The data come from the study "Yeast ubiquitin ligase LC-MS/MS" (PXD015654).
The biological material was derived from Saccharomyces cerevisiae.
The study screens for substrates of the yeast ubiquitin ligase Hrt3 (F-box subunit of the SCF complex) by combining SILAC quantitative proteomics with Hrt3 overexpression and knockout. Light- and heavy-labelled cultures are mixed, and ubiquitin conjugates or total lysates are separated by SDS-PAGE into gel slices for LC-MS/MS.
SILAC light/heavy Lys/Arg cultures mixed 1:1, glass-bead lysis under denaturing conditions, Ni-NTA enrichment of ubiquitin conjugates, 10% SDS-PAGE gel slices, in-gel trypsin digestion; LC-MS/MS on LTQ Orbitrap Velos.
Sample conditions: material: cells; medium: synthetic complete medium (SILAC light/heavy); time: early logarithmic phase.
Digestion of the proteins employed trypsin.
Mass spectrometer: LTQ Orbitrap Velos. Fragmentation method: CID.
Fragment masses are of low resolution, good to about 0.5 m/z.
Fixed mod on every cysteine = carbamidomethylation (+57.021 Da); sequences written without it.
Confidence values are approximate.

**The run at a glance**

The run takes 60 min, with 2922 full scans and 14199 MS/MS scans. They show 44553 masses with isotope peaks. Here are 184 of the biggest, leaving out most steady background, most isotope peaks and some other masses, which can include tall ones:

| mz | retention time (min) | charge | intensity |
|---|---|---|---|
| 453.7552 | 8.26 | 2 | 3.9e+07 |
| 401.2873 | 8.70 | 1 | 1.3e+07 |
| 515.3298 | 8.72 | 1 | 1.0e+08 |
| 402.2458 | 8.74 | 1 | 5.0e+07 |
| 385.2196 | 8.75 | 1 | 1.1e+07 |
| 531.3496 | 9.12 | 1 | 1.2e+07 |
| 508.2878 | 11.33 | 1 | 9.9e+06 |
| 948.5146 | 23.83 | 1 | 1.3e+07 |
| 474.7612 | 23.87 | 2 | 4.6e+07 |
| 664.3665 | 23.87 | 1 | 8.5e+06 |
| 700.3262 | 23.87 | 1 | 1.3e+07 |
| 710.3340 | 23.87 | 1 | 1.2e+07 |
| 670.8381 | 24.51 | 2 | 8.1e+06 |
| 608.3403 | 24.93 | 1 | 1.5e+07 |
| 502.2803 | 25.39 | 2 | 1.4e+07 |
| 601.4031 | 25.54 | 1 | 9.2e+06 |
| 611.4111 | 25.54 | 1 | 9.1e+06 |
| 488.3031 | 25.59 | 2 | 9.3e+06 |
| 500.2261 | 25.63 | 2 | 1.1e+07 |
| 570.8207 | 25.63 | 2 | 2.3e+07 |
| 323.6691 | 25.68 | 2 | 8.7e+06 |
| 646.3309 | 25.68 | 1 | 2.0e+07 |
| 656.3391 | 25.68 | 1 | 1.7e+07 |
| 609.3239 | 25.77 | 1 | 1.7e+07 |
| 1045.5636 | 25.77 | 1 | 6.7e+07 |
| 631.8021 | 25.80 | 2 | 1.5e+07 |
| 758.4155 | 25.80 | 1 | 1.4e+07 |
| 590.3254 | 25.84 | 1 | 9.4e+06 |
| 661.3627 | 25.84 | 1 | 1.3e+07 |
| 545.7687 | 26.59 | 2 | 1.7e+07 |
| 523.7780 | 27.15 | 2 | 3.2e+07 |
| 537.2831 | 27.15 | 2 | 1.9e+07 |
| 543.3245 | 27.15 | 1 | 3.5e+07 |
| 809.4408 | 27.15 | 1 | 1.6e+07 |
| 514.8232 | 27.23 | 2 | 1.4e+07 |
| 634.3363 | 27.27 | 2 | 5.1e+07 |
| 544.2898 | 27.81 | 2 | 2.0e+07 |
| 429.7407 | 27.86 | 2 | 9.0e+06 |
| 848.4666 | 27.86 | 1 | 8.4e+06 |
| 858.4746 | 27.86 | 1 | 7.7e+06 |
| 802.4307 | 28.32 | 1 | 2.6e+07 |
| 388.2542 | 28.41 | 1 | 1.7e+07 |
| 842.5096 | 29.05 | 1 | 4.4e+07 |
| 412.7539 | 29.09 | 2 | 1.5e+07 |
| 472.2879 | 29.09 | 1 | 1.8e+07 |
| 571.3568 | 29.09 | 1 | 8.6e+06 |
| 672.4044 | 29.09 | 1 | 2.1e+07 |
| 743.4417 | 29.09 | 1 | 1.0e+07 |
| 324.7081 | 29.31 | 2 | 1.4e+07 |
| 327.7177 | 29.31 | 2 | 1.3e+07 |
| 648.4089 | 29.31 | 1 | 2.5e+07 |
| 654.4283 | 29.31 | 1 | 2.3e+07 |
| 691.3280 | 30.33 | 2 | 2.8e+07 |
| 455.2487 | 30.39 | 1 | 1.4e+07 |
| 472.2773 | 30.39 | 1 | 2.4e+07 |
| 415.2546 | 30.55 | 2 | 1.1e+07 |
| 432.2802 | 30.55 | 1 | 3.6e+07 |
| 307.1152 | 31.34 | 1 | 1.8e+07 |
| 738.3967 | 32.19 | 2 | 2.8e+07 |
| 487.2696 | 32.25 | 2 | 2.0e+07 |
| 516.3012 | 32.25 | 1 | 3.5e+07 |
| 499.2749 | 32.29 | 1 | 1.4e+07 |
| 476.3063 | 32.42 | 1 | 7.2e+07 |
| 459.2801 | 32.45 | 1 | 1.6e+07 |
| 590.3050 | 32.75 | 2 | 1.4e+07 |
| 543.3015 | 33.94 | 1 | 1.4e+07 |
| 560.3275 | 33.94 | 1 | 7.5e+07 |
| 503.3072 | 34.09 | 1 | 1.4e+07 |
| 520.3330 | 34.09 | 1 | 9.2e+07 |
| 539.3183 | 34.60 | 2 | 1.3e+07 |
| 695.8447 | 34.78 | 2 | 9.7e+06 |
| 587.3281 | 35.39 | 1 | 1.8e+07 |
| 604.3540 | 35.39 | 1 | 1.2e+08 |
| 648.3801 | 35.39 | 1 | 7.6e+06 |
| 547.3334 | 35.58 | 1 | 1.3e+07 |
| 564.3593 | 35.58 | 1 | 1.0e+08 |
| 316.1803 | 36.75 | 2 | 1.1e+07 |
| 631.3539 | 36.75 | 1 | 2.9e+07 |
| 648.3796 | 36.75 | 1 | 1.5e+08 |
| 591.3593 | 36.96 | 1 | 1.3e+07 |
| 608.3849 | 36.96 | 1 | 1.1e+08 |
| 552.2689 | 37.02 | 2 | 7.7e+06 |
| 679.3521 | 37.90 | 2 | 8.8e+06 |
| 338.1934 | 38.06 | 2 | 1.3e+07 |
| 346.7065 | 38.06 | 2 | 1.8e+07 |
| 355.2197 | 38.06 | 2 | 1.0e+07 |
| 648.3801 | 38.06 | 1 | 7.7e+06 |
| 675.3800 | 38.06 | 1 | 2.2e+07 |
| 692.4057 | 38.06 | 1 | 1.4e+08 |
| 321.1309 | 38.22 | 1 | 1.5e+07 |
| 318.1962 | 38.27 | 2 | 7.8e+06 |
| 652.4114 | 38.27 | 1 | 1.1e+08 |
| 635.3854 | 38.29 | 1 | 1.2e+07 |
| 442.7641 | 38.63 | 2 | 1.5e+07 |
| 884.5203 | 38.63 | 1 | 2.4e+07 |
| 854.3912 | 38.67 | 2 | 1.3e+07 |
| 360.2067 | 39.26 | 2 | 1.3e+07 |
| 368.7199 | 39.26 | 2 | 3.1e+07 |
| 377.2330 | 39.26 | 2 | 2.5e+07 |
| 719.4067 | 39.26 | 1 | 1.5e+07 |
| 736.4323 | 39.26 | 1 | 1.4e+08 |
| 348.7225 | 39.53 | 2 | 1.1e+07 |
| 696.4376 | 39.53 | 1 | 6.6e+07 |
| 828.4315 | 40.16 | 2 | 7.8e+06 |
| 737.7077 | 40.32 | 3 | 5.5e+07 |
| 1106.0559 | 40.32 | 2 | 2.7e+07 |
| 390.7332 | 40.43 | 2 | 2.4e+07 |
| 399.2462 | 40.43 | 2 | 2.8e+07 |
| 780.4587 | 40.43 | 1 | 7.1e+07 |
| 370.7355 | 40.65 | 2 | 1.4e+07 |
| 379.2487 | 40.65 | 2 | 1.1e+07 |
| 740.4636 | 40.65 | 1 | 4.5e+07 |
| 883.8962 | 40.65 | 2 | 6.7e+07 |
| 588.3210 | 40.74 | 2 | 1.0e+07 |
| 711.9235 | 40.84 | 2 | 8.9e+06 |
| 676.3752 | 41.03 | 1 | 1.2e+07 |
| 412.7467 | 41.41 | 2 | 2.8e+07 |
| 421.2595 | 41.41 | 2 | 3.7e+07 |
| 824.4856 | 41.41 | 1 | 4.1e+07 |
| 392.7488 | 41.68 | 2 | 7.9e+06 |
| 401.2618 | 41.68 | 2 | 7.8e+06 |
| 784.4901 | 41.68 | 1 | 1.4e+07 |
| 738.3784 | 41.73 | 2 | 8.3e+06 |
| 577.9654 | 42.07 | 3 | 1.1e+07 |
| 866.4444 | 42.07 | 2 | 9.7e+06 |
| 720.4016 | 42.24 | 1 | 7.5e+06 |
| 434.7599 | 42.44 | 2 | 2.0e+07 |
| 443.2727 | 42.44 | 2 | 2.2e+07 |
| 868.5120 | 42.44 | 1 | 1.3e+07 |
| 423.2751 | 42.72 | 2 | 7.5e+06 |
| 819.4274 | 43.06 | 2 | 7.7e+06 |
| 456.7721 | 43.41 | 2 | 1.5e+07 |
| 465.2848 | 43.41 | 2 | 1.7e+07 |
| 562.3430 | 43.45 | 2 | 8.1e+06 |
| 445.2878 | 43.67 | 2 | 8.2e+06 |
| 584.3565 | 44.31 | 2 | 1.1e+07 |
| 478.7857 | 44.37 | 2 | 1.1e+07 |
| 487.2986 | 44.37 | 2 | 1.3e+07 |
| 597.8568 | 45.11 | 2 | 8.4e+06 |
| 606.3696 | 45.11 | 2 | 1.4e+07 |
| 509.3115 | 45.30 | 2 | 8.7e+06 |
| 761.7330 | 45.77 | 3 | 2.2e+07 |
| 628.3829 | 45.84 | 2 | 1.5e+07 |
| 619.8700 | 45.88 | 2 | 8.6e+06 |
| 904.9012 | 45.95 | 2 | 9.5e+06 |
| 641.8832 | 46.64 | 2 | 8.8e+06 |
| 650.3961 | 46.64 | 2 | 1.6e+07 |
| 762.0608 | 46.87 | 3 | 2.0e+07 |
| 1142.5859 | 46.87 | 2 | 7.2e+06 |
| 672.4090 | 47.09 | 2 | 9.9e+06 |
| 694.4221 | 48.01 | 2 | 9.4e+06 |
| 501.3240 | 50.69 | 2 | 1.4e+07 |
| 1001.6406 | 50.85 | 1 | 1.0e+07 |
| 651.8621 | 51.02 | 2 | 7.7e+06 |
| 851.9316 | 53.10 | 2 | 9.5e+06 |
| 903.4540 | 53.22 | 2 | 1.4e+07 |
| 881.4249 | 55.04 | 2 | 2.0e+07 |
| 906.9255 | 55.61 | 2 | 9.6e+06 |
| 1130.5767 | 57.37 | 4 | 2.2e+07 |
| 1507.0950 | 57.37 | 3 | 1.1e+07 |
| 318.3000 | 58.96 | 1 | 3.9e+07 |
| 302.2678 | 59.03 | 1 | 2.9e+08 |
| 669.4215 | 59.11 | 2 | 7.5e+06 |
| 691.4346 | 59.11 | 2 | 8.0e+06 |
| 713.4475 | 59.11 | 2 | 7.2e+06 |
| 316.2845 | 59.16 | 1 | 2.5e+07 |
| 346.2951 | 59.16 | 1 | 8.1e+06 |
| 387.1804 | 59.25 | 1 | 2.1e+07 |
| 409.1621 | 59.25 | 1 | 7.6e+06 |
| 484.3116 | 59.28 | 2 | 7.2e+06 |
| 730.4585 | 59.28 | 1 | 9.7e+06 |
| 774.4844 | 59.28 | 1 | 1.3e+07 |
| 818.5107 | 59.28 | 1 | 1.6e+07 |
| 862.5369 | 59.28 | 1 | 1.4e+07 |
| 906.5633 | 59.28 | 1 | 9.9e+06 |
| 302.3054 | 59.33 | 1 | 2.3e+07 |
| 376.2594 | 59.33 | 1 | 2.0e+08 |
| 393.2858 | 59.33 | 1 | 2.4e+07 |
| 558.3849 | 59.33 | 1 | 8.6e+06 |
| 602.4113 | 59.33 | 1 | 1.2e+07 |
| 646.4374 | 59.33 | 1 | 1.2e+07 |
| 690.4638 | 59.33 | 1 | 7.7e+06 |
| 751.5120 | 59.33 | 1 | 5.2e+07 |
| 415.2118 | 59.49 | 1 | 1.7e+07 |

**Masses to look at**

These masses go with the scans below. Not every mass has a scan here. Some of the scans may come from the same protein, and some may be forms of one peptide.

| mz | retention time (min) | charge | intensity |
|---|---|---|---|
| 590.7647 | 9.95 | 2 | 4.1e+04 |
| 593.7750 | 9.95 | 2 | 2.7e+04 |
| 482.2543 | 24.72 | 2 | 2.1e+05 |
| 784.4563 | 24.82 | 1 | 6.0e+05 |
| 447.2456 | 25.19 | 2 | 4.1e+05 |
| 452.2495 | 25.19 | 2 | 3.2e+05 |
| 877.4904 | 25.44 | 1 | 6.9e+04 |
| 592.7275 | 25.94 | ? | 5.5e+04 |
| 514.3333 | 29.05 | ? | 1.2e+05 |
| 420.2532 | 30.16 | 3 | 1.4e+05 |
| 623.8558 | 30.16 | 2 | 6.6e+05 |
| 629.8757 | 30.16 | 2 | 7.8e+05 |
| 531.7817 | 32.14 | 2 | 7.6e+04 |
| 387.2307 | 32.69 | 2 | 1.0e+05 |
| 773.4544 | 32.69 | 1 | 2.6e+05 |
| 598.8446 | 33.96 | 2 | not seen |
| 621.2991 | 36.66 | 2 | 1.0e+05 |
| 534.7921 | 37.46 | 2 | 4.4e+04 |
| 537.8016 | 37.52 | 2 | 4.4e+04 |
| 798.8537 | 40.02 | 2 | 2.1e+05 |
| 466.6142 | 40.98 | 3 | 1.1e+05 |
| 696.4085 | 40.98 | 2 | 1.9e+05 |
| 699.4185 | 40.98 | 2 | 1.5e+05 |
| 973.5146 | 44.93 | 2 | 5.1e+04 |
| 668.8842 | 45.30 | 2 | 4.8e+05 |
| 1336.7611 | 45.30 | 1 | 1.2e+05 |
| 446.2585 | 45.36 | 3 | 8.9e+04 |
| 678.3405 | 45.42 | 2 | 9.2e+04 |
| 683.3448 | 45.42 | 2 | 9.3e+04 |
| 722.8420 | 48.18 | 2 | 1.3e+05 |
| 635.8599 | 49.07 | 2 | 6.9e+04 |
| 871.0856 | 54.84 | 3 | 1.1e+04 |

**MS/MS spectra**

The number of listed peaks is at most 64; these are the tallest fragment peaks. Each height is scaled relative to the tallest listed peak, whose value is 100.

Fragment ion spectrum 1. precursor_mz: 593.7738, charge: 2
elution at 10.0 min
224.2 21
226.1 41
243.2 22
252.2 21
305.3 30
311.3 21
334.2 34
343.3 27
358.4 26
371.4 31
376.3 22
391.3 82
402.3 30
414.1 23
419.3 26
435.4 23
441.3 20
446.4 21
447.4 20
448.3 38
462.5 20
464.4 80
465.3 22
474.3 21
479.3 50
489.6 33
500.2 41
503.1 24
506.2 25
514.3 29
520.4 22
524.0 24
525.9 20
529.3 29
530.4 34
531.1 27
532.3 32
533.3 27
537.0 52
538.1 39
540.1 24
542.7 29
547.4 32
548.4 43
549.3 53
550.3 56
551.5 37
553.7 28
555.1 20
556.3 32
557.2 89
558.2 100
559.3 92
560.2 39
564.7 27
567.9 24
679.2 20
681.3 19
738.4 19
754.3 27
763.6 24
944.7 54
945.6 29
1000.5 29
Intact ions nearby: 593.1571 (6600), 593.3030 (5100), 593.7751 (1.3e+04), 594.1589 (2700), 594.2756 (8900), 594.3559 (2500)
Ion assignments: 224.2 is y2 +AK[Label:13C(6)], 371.4 is y3 +F, 500.2 is y4 +E, 944.7 is y8, 537.0 is y9²⁺ +Q, 243.2 is b2 +NQ, 358.4 is b3 +D, 226.1 is b2-NH3, 945.6 is y8 M+1
Proposed peptide: NQDSNQEFAK[Label:13C(6)] (confident, 99%)
Source protein: Dolichyl-diphosphooligosaccharide--protein glycosyltransferase subunit WBP1 (WBP1, P33767)

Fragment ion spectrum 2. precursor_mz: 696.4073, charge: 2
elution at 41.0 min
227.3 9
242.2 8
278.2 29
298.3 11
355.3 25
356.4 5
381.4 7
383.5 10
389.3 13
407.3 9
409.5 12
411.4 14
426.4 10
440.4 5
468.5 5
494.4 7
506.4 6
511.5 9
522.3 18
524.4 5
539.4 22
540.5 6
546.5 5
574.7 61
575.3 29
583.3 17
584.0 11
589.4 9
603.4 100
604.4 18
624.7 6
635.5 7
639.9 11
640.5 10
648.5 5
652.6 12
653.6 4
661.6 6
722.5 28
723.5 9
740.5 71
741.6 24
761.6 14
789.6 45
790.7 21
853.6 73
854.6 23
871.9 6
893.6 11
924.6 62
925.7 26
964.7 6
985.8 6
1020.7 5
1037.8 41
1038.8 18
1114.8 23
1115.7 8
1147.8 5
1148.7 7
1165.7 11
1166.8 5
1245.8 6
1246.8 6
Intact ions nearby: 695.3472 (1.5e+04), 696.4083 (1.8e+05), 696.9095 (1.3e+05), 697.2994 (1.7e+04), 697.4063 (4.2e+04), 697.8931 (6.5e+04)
Ion assignments: 278.2 is y2 +MK, 407.3 is y3 +E, 506.4 is y4 +V, 603.4 is y5 +P, 740.5 is y6 +H, 853.6 is y7 +L, 924.6 is y8 +A, 1037.8 is y9 +L, 1165.7 is y10 +Q, 583.3 is y10²⁺, 639.9 is y11²⁺ +L, 227.3 is b2 +LL, 355.3 is b3 +Q, 468.5 is b4 +L, 539.4 is b5 +A, 652.6 is b6 +L, 789.6 is b7 +H, 985.8 is b9 +PV, 1114.8 is b10 +E, 1245.8 is b11 +M, 389.3 is y3-H2O, 722.5 is y6-H2O, 1020.7 is y9-NH3, 1147.8 is y10-H2O, 1148.7 is y10-NH3, 522.3 is b5-NH3, 635.5 is b6-NH3, 440.4 is a4, 511.5 is a5, 761.6 is a7, 356.4 is b3 M+1, 540.5 is b5 M+1, 604.4 is y5 M+1, 653.6 is b6 M+1, 723.5 is y6-H2O M+1, 741.6 is y6 M+1, 790.7 is b7 M+1, 854.6 is y7 M+1, 925.7 is y8 M+1, 1038.8 is y9 M+1, 1115.7 is b10 M+1, 1166.8 is y10 M+1
Proposed peptide: LLQLALHPVEMK (confident, 99%)
Source protein: Squalene synthase ERG9 (ERG9, P29704)

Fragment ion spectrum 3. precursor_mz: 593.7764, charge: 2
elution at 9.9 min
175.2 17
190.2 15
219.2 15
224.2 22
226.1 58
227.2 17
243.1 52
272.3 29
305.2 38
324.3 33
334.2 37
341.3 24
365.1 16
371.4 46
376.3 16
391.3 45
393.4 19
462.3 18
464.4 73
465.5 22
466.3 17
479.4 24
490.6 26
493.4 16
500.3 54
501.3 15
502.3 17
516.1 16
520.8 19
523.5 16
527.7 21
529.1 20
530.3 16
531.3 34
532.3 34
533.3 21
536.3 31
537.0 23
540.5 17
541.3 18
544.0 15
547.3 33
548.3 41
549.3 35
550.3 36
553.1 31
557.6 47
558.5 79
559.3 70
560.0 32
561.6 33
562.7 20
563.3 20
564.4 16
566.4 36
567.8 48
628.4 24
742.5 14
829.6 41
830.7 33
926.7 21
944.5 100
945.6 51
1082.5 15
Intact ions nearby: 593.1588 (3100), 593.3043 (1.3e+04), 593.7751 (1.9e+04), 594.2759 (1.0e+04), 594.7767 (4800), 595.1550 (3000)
Same precursor as scan 1 and at about the same time. Shared peaks include that scan's b2, y2, y3, y4 and y8.
Ion assignments: 224.2 is y2 +AK[Label:13C(6)], 371.4 is y3 +F, 500.3 is y4 +E, 628.4 is y5 +Q, 742.5 is y6 +N, 829.6 is y7 +S, 944.5 is y8 +D, 243.1 is b2 +NQ, 341.3 is b3-NH3, 541.3 is b5-H2O, 501.3 is y4 M+1, 945.6 is y8 M+1
Proposed peptide: NQDSNQEFAK[Label:13C(6)] (confident, 99%)
Source protein: Dolichyl-diphosphooligosaccharide--protein glycosyltransferase subunit WBP1 (WBP1, P33767)

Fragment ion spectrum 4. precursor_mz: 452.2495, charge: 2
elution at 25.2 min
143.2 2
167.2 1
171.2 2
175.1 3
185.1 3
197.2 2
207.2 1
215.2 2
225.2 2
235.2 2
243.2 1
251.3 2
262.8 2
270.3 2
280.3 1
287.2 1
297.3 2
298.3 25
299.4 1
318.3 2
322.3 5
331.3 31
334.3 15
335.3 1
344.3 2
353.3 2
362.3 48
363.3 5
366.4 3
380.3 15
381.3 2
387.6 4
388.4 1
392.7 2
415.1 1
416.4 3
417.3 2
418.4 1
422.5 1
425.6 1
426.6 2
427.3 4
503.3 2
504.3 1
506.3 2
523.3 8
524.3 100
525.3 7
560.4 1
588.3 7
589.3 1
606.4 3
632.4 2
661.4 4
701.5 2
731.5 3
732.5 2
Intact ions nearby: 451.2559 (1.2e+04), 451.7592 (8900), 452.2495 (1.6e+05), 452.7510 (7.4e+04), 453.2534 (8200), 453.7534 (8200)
Ion assignments: 185.1 is y1 +R[Label:13C(6)15N(4)], 298.3 is y2 +L, 427.3 is y3 +E, 524.3 is y4 +P, 262.8 is y4²⁺, 661.4 is y5 +H, 331.3 is y5²⁺, 380.3 is b3 +ELH, 606.4 is b5 +PE, 225.2 is b2-H2O, 362.3 is b3-H2O, 588.3 is b5-H2O, 215.2 is a2, 363.3 is b3-H2O M+1, 381.3 is b3 M+1, 525.3 is y4 M+1, 589.3 is b5-H2O M+1
Proposed peptide: ELHPELR[Label:13C(6)15N(4)] (confident, 99%)
Source protein: Squalene synthase ERG9 (ERG9, P29704)

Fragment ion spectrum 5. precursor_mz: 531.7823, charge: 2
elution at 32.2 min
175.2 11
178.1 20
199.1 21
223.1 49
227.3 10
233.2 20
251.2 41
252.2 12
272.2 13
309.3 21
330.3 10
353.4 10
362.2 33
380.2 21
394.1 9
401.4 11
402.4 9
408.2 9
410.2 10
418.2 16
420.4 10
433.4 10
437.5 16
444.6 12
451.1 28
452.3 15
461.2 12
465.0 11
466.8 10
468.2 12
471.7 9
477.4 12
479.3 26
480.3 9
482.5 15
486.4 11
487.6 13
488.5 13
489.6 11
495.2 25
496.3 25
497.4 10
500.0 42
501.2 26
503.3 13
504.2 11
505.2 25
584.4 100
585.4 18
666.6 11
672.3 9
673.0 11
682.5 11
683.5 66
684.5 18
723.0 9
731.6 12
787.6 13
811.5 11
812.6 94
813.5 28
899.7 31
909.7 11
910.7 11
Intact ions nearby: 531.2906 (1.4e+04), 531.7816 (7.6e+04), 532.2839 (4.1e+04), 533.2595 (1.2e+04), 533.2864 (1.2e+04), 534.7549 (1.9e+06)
Ion assignments: 252.2 is y2 +VK[Label:13C(6)], 309.3 is y3 +G, 437.5 is y4 +Q, 584.4 is y5 +F, 683.5 is y6 +V, 812.6 is y7 +E, 899.7 is y8 +S, 251.2 is b2 +YS, 380.2 is b3 +E, 479.3 is b4 +V, 811.5 is b7 +FQG, 233.2 is b2-H2O, 362.2 is b3-H2O, 223.1 is a2, 480.3 is b4 M+1, 585.4 is y5 M+1, 684.5 is y6 M+1, 813.5 is y7 M+1
Proposed peptide: YSEVFQGVK[Label:13C(6)] (confident, 99%)
Source protein: Casein kinase II subunit alpha (CKA1, P15790)

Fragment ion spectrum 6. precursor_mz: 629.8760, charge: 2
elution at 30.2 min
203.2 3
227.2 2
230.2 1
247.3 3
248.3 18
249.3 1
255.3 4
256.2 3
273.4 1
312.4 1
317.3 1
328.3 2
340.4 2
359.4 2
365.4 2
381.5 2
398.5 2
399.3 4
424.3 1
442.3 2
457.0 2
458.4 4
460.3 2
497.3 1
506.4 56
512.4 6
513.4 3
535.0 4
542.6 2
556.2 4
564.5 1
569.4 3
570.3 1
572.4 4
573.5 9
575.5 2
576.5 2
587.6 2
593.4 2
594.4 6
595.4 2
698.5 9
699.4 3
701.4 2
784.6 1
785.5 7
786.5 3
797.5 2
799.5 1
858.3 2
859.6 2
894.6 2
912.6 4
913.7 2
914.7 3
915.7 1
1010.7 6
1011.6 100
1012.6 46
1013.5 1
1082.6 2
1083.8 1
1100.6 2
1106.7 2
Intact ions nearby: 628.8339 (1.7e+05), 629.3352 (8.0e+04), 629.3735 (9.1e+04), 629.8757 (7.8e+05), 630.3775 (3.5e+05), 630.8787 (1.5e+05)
Ion assignments: 785.5 is y6, 914.7 is y7 +E, 1011.6 is y8 +P, 506.4 is y8²⁺, 573.5 is y9²⁺ +K[Label:13C(6)], 248.3 is b2 +LK[Label:13C(6)], 786.5 is y6 M+1, 915.7 is y7 M+1, 1012.6 is y8 M+1
Proposed peptide: LK[Label:13C(6)]PEYQEVIK[Label:13C(6)] (confident, 99%)
Source protein: Squalene synthase ERG9 (ERG9, P29704)

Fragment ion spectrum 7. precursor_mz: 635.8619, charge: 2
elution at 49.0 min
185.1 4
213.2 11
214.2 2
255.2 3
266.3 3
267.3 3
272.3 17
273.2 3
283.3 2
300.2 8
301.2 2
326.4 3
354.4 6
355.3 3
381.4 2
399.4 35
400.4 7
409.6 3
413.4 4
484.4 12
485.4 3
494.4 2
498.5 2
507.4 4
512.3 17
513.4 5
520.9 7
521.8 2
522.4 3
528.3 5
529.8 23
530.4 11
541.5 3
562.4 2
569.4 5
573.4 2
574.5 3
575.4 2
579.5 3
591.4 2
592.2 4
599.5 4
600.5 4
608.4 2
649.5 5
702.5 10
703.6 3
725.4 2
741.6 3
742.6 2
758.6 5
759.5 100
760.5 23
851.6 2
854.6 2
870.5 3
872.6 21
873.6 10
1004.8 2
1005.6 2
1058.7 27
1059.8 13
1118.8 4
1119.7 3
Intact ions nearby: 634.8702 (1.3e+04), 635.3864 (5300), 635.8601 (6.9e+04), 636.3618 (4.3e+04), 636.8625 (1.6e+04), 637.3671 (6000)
Ion assignments: 266.3 is y2 +LK[Label:13C(6)], 413.4 is y3 +F, 528.3 is y4 +D, 702.5 is y6 +SS, 759.5 is y7 +G, 872.6 is y8 +I, 1058.7 is y9 +W, 529.8 is y9²⁺, 579.5 is y10²⁺ +V, 213.2 is b2 +LV, 399.4 is b3 +W, 512.3 is b4 +I, 569.4 is b5 +G, 1005.6 is b9, 1118.8 is b10 +L, 741.6 is y7-H2O, 854.6 is y8-H2O, 381.4 is b3-H2O, 494.4 is b4-H2O, 725.4 is b7-H2O, 484.4 is a4, 541.5 is a5, 400.4 is b3 M+1, 513.4 is b4 M+1, 703.6 is y6 M+1, 760.5 is y7 M+1, 873.6 is y8 M+1, 1059.8 is y9 M+1, 1119.7 is b10 M+1
Proposed peptide: LVWIGSSDFLK[Label:13C(6)] (confident, 99%)
Source protein: Dolichyl-diphosphooligosaccharide--protein glycosyltransferase subunit WBP1 (WBP1, P33767)

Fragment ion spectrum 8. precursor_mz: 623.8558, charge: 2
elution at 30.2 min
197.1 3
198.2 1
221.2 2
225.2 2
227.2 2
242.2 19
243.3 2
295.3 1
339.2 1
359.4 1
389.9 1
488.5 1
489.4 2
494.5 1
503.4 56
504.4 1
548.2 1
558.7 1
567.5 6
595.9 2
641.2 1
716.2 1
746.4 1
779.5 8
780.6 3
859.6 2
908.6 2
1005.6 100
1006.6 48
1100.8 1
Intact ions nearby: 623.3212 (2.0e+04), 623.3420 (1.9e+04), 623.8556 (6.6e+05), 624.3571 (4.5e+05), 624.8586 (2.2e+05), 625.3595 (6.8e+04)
Ion assignments: 779.5 is y6, 1005.6 is y8 +PE, 503.4 is y8²⁺, 567.5 is y9²⁺ +K, 242.2 is b2 +LK, 780.6 is y6 M+1, 1006.6 is y8 M+1
Proposed peptide: LKPEYQEVIK (confident, 99%)
Source protein: Squalene synthase ERG9 (ERG9, P29704)

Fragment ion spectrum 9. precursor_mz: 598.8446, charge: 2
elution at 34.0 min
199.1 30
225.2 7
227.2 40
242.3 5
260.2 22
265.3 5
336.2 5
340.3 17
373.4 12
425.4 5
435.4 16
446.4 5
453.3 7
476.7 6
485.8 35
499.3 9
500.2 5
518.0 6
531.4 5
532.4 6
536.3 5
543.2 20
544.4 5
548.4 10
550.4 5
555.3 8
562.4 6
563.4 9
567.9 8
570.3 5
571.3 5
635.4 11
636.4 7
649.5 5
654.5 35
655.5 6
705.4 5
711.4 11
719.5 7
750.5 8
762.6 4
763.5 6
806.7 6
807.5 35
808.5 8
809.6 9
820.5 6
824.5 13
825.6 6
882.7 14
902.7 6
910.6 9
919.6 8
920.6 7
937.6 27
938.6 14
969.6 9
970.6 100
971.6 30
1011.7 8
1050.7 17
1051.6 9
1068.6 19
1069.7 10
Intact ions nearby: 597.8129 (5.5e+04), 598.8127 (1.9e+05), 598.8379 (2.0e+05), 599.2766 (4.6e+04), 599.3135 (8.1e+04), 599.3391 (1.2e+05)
Ion assignments: 260.2 is y2 +LK, 373.4 is y3 +I, 649.5 is y5 +YL, 809.6 is y6 +C, 910.6 is y7 +T, 1011.7 is y8 +T, 1068.6 is y9 +G, 548.4 is b5, 711.4 is b6 +Y, 824.5 is b7 +L, 937.6 is b8 +I, 1050.7 is b9 +L, 242.3 is y2-H2O, 531.4 is b5-NH3, 807.5 is b7-NH3, 919.6 is b8-H2O, 808.5 is b7-NH3 M+1, 825.6 is b7 M+1, 938.6 is b8 M+1, 1069.7 is y9 M+1
Proposed peptide: KGTTCYLILK (fairly confident, 90%)
Source protein: Squalene synthase ERG9 (ERG9, P29704)

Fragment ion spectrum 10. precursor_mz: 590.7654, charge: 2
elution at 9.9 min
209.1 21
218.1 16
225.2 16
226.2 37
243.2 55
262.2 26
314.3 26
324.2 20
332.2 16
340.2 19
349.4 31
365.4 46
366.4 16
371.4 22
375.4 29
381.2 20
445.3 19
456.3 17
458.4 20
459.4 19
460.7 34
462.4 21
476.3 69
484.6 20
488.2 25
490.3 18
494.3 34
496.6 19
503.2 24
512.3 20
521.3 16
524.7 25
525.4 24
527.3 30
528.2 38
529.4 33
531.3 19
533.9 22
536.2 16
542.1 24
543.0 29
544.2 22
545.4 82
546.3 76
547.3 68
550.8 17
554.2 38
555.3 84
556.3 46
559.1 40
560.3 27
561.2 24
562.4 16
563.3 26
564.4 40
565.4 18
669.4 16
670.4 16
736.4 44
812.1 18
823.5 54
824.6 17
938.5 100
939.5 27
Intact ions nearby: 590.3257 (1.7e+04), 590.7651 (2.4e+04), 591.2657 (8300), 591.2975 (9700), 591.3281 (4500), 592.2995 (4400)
Compared with scan 1, this peptide measures about 6.02 Da lighter. The peaks in common include that scan's b2. Shifted by that mass, divided by the ion's charge: that scan's y2 to 218.1, y3 to 365.4, y4 to 494.3, y8 to 938.5, y9²⁺ to 533.9.
Ion assignments: 218.1 is y2 +AK, 365.4 is y3 +F, 494.3 is y4 +E, 736.4 is y6 +NQ, 823.5 is y7 +S, 938.5 is y8 +D, 533.9 is y9²⁺ +Q, 243.2 is b2 +NQ, 445.3 is b4 +DS, 225.2 is b2-H2O, 226.2 is b2-NH3, 340.2 is b3-H2O, 669.4 is b6-H2O, 670.4 is b6-NH3, 366.4 is y3 M+1, 824.6 is y7 M+1, 939.5 is y8 M+1
Proposed peptide: NQDSNQEFAK (confident, 99%)
Source protein: Dolichyl-diphosphooligosaccharide--protein glycosyltransferase subunit WBP1 (WBP1, P33767)

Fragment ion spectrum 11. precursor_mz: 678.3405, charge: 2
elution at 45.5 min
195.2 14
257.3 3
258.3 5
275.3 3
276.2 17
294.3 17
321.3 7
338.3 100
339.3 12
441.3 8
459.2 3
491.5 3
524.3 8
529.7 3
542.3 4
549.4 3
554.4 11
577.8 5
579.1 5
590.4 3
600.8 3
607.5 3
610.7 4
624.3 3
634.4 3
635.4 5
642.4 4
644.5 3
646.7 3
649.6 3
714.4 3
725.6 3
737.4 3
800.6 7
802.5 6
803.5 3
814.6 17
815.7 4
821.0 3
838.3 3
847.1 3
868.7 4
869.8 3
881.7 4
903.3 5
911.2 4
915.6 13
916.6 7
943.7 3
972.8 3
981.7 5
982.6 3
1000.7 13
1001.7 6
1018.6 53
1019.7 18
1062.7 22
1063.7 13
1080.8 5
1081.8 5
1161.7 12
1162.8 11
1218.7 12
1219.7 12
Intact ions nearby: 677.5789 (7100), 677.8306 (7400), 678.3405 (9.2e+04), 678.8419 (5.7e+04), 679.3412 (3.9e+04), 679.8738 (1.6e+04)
Ion assignments: 338.3 is y2 +YR, 554.4 is y4 +TD, 814.6 is y6 +FL, 915.6 is y7 +T, 1062.7 is y8 +F, 1161.7 is y9 +V, 1218.7 is y10 +G, 195.2 is b2 +HG, 294.3 is b3 +V, 441.3 is b4 +F, 542.3 is b5 +T, 802.5 is b7 +FL, 1018.6 is b9 +TD, 321.3 is y2-NH3, 276.2 is b3-H2O, 524.3 is b5-H2O, 1000.7 is b9-H2O, 803.5 is b7 M+1, 815.7 is y6 M+1, 916.6 is y7 M+1, 1001.7 is b9-H2O M+1, 1019.7 is b9 M+1, 1063.7 is y8 M+1, 1162.8 is y9 M+1
Proposed peptide: HGVFTFLTDYR (confident, 99%)
Source protein: Dolichyl-diphosphooligosaccharide--protein glycosyltransferase subunit WBP1 (WBP1, P33767)

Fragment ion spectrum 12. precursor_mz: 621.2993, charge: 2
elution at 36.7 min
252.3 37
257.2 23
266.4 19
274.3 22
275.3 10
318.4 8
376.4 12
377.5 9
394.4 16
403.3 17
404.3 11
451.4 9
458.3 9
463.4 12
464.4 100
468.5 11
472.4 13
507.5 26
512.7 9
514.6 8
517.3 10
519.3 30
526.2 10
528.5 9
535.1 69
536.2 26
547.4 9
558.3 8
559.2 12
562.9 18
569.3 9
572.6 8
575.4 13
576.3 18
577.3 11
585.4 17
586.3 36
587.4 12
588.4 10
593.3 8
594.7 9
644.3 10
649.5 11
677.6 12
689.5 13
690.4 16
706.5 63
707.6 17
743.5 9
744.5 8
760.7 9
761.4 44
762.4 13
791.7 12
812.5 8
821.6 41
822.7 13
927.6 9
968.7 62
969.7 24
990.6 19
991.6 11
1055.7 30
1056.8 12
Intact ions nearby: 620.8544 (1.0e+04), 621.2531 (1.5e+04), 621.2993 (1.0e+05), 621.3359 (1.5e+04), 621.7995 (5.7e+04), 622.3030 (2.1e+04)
Ion assignments: 252.3 is y2 +VK[Label:13C(6)], 464.4 is y4 +PD, 649.5 is y6 +NA, 706.5 is y7 +G, 821.6 is y8 +D, 968.7 is y9 +F, 1055.7 is y10 +S, 528.5 is y10²⁺, 274.3 is b2 +WS, 593.3 is b5 +FDG, 990.6 is b9, 403.3 is b3-H2O, 575.4 is b5-H2O, 690.4 is b6-NH3, 761.4 is b7-NH3, 689.5 is b6-H2O or y7-NH3, 707.6 is y7 M+1, 762.4 is b7-NH3 M+1, 822.7 is y8 M+1, 969.7 is y9 M+1, 991.6 is b9 M+1, 1056.8 is y10 M+1
Proposed peptide: WSFDGNAPDVK[Label:13C(6)] (confident, 99%)
Source protein: Squalene synthase ERG9 (ERG9, P29704)

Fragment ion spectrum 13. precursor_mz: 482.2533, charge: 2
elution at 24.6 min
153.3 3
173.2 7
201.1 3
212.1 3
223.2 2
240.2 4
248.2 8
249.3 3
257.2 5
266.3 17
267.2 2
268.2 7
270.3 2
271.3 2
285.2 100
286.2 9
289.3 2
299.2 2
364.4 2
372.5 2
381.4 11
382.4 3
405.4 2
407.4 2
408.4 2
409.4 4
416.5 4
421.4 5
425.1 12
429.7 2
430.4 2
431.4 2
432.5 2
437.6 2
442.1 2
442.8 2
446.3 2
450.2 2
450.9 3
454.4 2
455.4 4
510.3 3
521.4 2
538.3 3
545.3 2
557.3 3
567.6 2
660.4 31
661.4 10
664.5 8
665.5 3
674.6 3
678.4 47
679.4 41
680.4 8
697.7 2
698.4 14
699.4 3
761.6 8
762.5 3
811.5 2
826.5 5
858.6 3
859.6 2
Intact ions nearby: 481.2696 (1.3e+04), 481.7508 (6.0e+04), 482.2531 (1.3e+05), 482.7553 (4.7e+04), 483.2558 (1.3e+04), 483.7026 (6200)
Ion assignments: 153.3 is y1 +K[Label:13C(6)], 266.3 is y2 +L, 381.4 is y3 +D, 679.4 is y6 +SNP, 826.5 is y7 +F, 285.2 is b2 +HF, 698.4 is b6, 811.5 is b7 +L, 257.2 is a2, 382.4 is y3 M+1, 699.4 is b6 M+1
Proposed peptide: HFSNPDLK[Label:13C(6)] (confident, 99%)
Source protein: Phosphatidylinositol transfer protein PDR16 (PDR16, P53860)

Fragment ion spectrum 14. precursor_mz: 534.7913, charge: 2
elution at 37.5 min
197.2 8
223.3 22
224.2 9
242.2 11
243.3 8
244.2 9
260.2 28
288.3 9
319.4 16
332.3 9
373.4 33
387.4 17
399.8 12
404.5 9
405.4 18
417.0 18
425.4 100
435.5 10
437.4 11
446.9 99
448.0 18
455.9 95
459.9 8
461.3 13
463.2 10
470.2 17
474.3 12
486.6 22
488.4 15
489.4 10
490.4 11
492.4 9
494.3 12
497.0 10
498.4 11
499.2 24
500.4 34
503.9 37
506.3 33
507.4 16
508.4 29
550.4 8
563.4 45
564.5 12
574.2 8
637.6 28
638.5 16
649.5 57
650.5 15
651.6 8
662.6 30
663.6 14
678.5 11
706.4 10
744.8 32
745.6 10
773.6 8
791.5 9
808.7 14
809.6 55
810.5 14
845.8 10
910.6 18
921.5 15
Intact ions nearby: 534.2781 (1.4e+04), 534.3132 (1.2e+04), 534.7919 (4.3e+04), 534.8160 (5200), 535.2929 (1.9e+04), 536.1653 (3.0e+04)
Compared with scan 9, the neutral mass is about 128.11 Da lighter. The peaks in common include scan 9's y3, y5, y6 and y7.
Ion assignments: 373.4 is y3 +ILK, 486.6 is y4 +L, 649.5 is y5 +Y, 809.6 is y6 +C, 405.4 is y6²⁺, 910.6 is y7 +T, 455.9 is y7²⁺, 506.3 is y8²⁺ +T, 242.2 is b3-H2O, 260.2 is b3 or y2, 791.5 is b7-H2O or y6-H2O, 650.5 is y5 M+1, 810.5 is y6 M+1
Proposed peptide: GTTCYLILK (confident, 99%)
Source protein: Squalene synthase ERG9 (ERG9, P29704)

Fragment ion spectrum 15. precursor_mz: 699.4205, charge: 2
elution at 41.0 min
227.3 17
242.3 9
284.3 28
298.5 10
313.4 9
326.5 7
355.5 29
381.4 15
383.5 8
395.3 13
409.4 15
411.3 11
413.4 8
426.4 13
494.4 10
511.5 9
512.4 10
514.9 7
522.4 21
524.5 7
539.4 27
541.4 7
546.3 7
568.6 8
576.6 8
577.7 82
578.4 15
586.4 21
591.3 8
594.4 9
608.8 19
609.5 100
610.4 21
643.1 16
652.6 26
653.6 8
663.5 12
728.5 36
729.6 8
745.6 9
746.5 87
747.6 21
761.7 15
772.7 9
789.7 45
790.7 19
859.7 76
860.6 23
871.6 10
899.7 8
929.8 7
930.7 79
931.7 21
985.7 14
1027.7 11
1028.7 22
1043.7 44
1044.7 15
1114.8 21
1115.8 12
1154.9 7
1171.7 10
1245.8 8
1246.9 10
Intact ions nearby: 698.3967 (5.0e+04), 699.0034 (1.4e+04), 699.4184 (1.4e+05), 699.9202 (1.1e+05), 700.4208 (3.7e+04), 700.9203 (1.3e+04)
Compared with scan 2, this peptide measures about 6.03 Da heavier. Recurring here: scan 2's b2, b3, b5, b6, b7, b9, b10 and b11. Moved by the same mass: that scan's y2 to 284.3, y3 to 413.4, y4 to 512.4, y5 to 609.5, y6 to 746.5.
Ion assignments: 284.3 is y2 +MK[Label:13C(6)], 413.4 is y3 +E, 512.4 is y4 +V, 609.5 is y5 +P, 746.5 is y6 +H, 859.7 is y7 +L, 930.7 is y8 +A, 1043.7 is y9 +L, 1171.7 is y10 +Q, 643.1 is y11²⁺ +L, 227.3 is b2 +LL, 355.5 is b3 +Q, 539.4 is b5 +LA, 652.6 is b6 +L, 789.7 is b7 +H, 985.7 is b9 +PV, 1114.8 is b10 +E, 1245.8 is b11 +M, 395.3 is y3-H2O, 494.4 is y4-H2O, 1154.9 is y10-NH3, 577.7 is y10-H2O²⁺, 772.7 is b7-NH3, 511.5 is a5, 761.7 is a7, 522.4 is b5-NH3 or y9²⁺, 610.4 is y5 M+1, 653.6 is b6 M+1, 747.6 is y6 M+1, 790.7 is b7 M+1, 860.6 is y7 M+1, 931.7 is y8 M+1, 1044.7 is y9 M+1, 1115.8 is b10 M+1
Proposed peptide: LLQLALHPVEMK[Label:13C(6)] (confident, 99%)
Source protein: Squalene synthase ERG9 (ERG9, P29704)

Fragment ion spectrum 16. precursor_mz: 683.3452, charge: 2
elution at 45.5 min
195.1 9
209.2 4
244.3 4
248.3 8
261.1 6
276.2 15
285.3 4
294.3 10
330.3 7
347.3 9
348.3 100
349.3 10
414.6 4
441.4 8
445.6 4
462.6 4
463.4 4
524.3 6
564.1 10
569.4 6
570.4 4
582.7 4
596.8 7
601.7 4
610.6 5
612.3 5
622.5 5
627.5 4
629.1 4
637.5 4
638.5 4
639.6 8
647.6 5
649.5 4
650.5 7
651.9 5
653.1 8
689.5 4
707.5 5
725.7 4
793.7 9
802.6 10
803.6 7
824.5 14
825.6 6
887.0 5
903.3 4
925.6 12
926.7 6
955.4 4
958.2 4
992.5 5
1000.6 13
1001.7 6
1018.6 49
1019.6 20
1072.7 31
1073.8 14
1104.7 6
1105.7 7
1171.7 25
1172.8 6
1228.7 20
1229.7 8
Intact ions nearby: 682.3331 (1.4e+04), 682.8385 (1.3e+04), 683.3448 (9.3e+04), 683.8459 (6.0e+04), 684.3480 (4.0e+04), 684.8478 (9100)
Compared with scan 11, the neutral mass is about 10.01 Da heavier. Shared peaks include that scan's b2, b3, b4, b7 and b9. Shifted by that mass: scan 11's y2 to 348.3, y6 to 824.5, y7 to 925.6, y8 to 1072.7, y9 to 1171.7.
Ion assignments: 348.3 is y2 +YR[Label:13C(6)15N(4)], 463.4 is y3 +D, 824.5 is y6 +FLT, 925.6 is y7 +T, 1072.7 is y8 +F, 1171.7 is y9 +V, 1228.7 is y10 +G, 195.1 is b2 +HG, 294.3 is b3 +V, 441.4 is b4 +F, 689.5 is b6 +TF, 802.6 is b7 +L, 1018.6 is b9 +TD, 276.2 is b3-H2O, 524.3 is b5-H2O, 1000.6 is b9-H2O, 803.6 is b7 M+1, 825.6 is y6 M+1, 926.7 is y7 M+1, 1001.7 is b9-H2O M+1, 1019.6 is b9 M+1, 1073.8 is y8 M+1, 1172.8 is y9 M+1, 1229.7 is y10 M+1
Proposed peptide: HGVFTFLTDYR[Label:13C(6)15N(4)] (confident, 99%)
Source protein: Dolichyl-diphosphooligosaccharide--protein glycosyltransferase subunit WBP1 (WBP1, P33767)

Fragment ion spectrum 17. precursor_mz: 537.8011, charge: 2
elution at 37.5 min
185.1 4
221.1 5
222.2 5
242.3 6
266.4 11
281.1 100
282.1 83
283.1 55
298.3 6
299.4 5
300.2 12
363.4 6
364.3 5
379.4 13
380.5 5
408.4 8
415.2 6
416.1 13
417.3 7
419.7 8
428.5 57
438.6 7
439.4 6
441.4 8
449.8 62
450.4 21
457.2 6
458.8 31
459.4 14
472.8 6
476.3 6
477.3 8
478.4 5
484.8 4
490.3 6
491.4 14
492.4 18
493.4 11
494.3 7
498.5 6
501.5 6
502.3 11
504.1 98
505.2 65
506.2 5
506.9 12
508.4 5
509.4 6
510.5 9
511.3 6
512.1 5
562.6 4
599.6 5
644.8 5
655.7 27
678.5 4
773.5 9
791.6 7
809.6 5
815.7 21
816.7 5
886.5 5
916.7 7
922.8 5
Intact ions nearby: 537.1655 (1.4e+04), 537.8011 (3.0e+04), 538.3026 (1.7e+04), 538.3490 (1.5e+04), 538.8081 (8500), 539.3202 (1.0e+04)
Against scan 14, this peptide measures about 6.02 Da heavier. Moved by the same mass, divided by the ion's charge: scan 14's y3 to 379.4, y4 to 492.4, y5 to 655.7, y6 to 815.7, y6²⁺ to 408.4.
Ion assignments: 266.4 is y2 +LK[Label:13C(6)], 379.4 is y3 +I, 492.4 is y4 +L, 655.7 is y5 +Y, 815.7 is y6 +C, 408.4 is y6²⁺, 916.7 is y7 +T, 458.8 is y7²⁺, 809.6 is b7, 242.3 is b3-H2O, 678.5 is b6-H2O, 791.6 is b7-H2O, 816.7 is y6 M+1
Proposed peptide: GTTCYLILK[Label:13C(6)] (confident, 99%)
Source protein: Squalene synthase ERG9 (ERG9, P29704)

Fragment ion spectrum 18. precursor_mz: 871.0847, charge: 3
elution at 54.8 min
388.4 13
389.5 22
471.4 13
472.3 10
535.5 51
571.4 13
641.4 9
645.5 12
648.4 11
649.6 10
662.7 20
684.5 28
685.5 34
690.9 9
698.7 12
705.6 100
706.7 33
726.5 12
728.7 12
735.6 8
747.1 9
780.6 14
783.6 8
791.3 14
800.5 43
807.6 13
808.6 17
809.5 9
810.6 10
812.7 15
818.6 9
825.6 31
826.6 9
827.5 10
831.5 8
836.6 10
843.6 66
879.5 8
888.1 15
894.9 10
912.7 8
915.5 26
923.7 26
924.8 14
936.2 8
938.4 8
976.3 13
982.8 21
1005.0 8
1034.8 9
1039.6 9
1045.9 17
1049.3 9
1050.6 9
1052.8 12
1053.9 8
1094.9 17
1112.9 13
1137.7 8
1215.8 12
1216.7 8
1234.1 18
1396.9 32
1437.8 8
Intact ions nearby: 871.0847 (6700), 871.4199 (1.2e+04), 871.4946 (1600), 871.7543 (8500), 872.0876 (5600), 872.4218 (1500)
Ion assignments: 388.4 is y3 +LQK, 535.5 is y4 +F, 705.6 is y6 +GL, 836.6 is y7 +M, 923.7 is y8 +S, 1052.8 is y9 +E, 1215.8 is y10 +Y, 825.6 is b7, 912.7 is b8 +S, 1396.9 is b12, 780.6 is b13²⁺ +Y, 982.8 is b17²⁺, 1112.9 is b19²⁺ +LF, 818.6 is y7-H2O, 1034.8 is y9-H2O, 807.6 is b7-H2O, 1137.7 is b10-H2O, 706.7 is y6 M+1, 826.6 is b7 M+1, 924.8 is y8 M+1, 1053.9 is y9 M+1, 1216.7 is y10 M+1
Proposed peptide: FANESLYSNEQLYESMGLFLQK (confident, 99%)
Source protein: Squalene synthase ERG9 (ERG9, P29704)

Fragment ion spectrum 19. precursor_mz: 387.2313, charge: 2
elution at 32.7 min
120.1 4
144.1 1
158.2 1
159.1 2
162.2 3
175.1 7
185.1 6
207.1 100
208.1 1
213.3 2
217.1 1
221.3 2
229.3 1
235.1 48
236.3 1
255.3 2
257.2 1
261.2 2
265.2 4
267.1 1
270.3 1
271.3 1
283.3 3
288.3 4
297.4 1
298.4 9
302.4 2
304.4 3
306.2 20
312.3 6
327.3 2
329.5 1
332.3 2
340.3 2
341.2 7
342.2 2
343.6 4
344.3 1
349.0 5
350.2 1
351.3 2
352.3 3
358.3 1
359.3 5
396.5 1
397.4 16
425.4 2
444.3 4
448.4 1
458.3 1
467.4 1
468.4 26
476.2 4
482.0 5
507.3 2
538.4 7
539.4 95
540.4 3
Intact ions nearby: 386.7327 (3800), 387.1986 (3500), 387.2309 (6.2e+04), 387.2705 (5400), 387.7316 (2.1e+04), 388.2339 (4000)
Ion assignments: 185.1 is y1 +R[Label:13C(6)15N(4)], 298.4 is y2 +I, 397.4 is y3 +V, 468.4 is y4 +A, 539.4 is y5 +A, 235.1 is b2 +SF, 306.2 is b3 +A, 288.3 is b3-H2O, 207.1 is a2, 120.1 is imm F, 540.4 is y5 M+1
Proposed peptide: SFAAVIR[Label:13C(6)15N(4)] (confident, 99%)
Source protein: Squalene synthase ERG9 (ERG9, P29704)

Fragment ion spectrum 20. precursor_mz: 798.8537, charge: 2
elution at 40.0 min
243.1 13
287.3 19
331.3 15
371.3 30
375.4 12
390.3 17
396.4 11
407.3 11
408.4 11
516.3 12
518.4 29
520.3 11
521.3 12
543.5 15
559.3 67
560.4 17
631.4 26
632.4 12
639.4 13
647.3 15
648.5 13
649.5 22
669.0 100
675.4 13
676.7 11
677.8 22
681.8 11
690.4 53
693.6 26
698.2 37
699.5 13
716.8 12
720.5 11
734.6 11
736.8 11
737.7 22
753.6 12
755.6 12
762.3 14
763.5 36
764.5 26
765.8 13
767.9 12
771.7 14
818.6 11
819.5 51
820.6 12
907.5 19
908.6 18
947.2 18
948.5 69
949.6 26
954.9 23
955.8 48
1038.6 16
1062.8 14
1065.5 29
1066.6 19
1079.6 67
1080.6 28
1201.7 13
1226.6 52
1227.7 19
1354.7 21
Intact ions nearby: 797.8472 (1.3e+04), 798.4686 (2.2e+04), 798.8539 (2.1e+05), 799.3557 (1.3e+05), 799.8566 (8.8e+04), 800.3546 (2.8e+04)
Ion assignments: 396.4 is y3 +QDK[Label:13C(6)], 559.3 is y4 +Y, 690.4 is y5 +M, 819.5 is y6 +E, 948.5 is y7 +E, 1079.6 is y8 +M, 1226.6 is y9 +F, 1354.7 is y10 +Q, 243.1 is b2 +IE, 371.3 is b3 +Q, 518.4 is b4 +F, 649.5 is b5 +M, 907.5 is b7 +EE, 1038.6 is b8 +M, 1201.7 is b9 +Y, 669.0 is y10-H2O²⁺, 631.4 is b5-H2O, 560.4 is y4 M+1, 820.6 is y6 M+1, 949.6 is y7 M+1, 1080.6 is y8 M+1, 1227.7 is y9 M+1
Proposed peptide: IEQFMEEMYQDK[Label:13C(6)] (confident, 99%)
Source protein: Squalene synthase ERG9 (ERG9, P29704)

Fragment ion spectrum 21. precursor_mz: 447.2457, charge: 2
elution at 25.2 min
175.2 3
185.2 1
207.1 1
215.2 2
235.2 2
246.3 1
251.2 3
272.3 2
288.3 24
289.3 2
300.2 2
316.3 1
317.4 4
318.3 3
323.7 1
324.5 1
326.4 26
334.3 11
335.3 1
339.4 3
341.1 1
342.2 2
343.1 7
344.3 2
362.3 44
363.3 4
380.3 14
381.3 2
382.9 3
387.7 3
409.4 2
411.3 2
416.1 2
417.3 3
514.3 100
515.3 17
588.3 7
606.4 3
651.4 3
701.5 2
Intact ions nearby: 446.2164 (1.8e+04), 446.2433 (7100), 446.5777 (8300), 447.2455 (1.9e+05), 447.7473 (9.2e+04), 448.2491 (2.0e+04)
Compared with scan 4, this peptide measures about 10.01 Da lighter. Recurring here: scan 4's b3 and b5. Shifted by that mass: that scan's y1 to 175.2, y2 to 288.3, y3 to 417.3, y4 to 514.3, y5 to 651.4.
Ion assignments: 175.2 is y1 +R, 288.3 is y2 +L, 417.3 is y3 +E, 514.3 is y4 +P, 651.4 is y5 +H, 326.4 is y5²⁺, 382.9 is y6²⁺ +L, 380.3 is b3 +ELH, 606.4 is b5 +PE, 362.3 is b3-H2O, 588.3 is b5-H2O, 215.2 is a2, 381.3 is b3 M+1, 515.3 is y4 M+1
Proposed peptide: ELHPELR (confident, 99%)
Source protein: Squalene synthase ERG9 (ERG9, P29704)

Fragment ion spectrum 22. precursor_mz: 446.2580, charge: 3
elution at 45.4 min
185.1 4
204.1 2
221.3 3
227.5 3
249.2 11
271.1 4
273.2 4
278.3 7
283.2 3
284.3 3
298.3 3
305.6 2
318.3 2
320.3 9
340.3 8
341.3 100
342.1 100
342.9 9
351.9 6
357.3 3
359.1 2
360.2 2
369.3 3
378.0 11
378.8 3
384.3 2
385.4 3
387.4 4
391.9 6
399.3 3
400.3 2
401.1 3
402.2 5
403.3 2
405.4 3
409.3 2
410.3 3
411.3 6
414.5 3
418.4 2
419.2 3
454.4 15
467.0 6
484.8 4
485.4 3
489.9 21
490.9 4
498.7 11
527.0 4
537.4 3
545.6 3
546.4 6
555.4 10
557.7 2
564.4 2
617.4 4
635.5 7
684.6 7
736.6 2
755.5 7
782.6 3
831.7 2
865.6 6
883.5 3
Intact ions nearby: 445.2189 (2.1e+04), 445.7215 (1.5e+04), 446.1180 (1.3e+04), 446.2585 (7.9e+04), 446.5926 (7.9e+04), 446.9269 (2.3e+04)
Ion assignments: 411.3 is y3 +TER[Label:13C(6)], 555.4 is y5 +GS, 883.5 is y8 +SIQ, 498.7 is y9²⁺ +I, 341.3 is b3 +LLN, 454.4 is b4 +I, 782.6 is b7 +SIQ, 489.9 is y9-H2O²⁺
Proposed peptide: LLNISIQGSTER[Label:13C(6)] (fairly confident, 90%)
Source protein: Glucose transport transcription regulator RGT1 (RGT1, P32862)

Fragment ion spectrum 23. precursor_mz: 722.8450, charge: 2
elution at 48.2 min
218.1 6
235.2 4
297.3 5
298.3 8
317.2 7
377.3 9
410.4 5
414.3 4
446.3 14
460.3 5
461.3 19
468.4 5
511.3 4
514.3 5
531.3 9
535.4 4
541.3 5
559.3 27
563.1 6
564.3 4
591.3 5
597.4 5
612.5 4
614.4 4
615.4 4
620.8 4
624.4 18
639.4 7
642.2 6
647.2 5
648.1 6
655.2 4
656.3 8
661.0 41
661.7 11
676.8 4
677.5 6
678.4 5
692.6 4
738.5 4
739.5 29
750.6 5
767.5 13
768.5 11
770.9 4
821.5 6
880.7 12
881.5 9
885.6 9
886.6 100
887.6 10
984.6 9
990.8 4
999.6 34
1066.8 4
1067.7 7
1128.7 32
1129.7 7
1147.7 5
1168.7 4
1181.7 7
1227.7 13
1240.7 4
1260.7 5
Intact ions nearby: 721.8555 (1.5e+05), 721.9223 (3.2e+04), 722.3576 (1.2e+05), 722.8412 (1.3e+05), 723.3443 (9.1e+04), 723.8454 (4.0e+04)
Ion assignments: 298.3 is y2 +LR[Label:13C(6)15N(4)], 461.3 is y3 +Y, 624.4 is y4 +Y, 739.5 is y5 +D, 886.6 is y6 +F, 999.6 is y7 +I, 1128.7 is y8 +E, 1227.7 is y9 +V, 614.4 is y9²⁺, 218.1 is b2 +GC, 317.2 is b3 +V, 446.3 is b4 +E, 559.3 is b5 +I, 821.5 is b7 +FD, 984.6 is b8 +Y, 1147.7 is b9 +Y, 1260.7 is b10 +L, 541.3 is b5-H2O, 531.3 is a5, 887.6 is y6 M+1
Proposed peptide: GCVEIFDYYLR[Label:13C(6)15N(4)] (confident, 99%)
Source protein: Squalene synthase ERG9 (ERG9, P29704)

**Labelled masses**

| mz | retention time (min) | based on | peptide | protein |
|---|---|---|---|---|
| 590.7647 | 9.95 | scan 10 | NQDSNQEFAK | WBP1 |
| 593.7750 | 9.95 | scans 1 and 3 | NQDSNQEFAK[Label:13C(6)] | WBP1 |
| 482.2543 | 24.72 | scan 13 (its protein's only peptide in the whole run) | HFSNPDLK[Label:13C(6)] | PDR16 (rests on one peptide) |
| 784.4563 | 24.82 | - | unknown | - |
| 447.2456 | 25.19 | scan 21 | ELHPELR | ERG9 |
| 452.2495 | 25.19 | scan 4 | ELHPELR[Label:13C(6)15N(4)] | ERG9 |
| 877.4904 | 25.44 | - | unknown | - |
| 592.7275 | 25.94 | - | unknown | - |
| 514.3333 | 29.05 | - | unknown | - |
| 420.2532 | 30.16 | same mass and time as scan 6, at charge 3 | LK[Label:13C(6)]PEYQEVIK[Label:13C(6)] | ERG9 |
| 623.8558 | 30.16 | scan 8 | LKPEYQEVIK | ERG9 |
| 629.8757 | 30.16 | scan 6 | LK[Label:13C(6)]PEYQEVIK[Label:13C(6)] | ERG9 |
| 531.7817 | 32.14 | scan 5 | YSEVFQGVK[Label:13C(6)] | CKA1 |
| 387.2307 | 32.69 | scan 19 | SFAAVIR[Label:13C(6)15N(4)] | ERG9 |
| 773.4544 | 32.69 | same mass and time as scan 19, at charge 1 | SFAAVIR[Label:13C(6)15N(4)] | ERG9 |
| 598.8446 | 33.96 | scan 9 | KGTTCYLILK | ERG9 |
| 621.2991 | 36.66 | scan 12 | WSFDGNAPDVK[Label:13C(6)] | ERG9 |
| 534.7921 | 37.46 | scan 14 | GTTCYLILK | ERG9 |
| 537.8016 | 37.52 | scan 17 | GTTCYLILK[Label:13C(6)] | ERG9 |
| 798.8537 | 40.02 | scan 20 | IEQFMEEMYQDK[Label:13C(6)] | ERG9 |
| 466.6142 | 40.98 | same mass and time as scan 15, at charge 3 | LLQLALHPVEMK[Label:13C(6)] | ERG9 |
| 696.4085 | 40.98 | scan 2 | LLQLALHPVEMK | ERG9 |
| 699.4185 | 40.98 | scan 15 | LLQLALHPVEMK[Label:13C(6)] | ERG9 |
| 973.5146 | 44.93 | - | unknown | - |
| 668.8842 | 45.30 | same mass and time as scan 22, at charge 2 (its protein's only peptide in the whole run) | LLNISIQGSTER[Label:13C(6)] | RGT1 (rests on one peptide) |
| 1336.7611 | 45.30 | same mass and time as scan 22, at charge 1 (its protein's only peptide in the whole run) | LLNISIQGSTER[Label:13C(6)] | RGT1 (rests on one peptide) |
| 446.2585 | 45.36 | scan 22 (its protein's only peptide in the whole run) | LLNISIQGSTER[Label:13C(6)] | RGT1 (rests on one peptide) |
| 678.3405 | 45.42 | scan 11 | HGVFTFLTDYR | WBP1 |
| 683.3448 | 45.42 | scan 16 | HGVFTFLTDYR[Label:13C(6)15N(4)] | WBP1 |
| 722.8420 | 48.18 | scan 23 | GCVEIFDYYLR[Label:13C(6)15N(4)] | ERG9 |
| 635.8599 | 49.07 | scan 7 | LVWIGSSDFLK[Label:13C(6)] | WBP1 |
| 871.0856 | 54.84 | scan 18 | FANESLYSNEQLYESMGLFLQK | ERG9 |

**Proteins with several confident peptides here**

- Scans 1, 3, 7, 10, 11 and 16: 3 peptides of Dolichyl-diphosphooligosaccharide--protein glycosyltransferase subunit WBP1 (WBP1, P33767). These scans cover residues 229-239, 242-251 and 350-360 of its 430 residues.
- Scans 2, 4, 6, 8, 9, 12, 14, 15, 17, 18, 19, 20, 21 and 23: 10 peptides of Squalene synthase ERG9 (ERG9, P29704). These scans cover residues 4-15, 52-65, 108-118, 136-145, 199-220, 325-334, 340-350 and 373-384 of its 444 residues.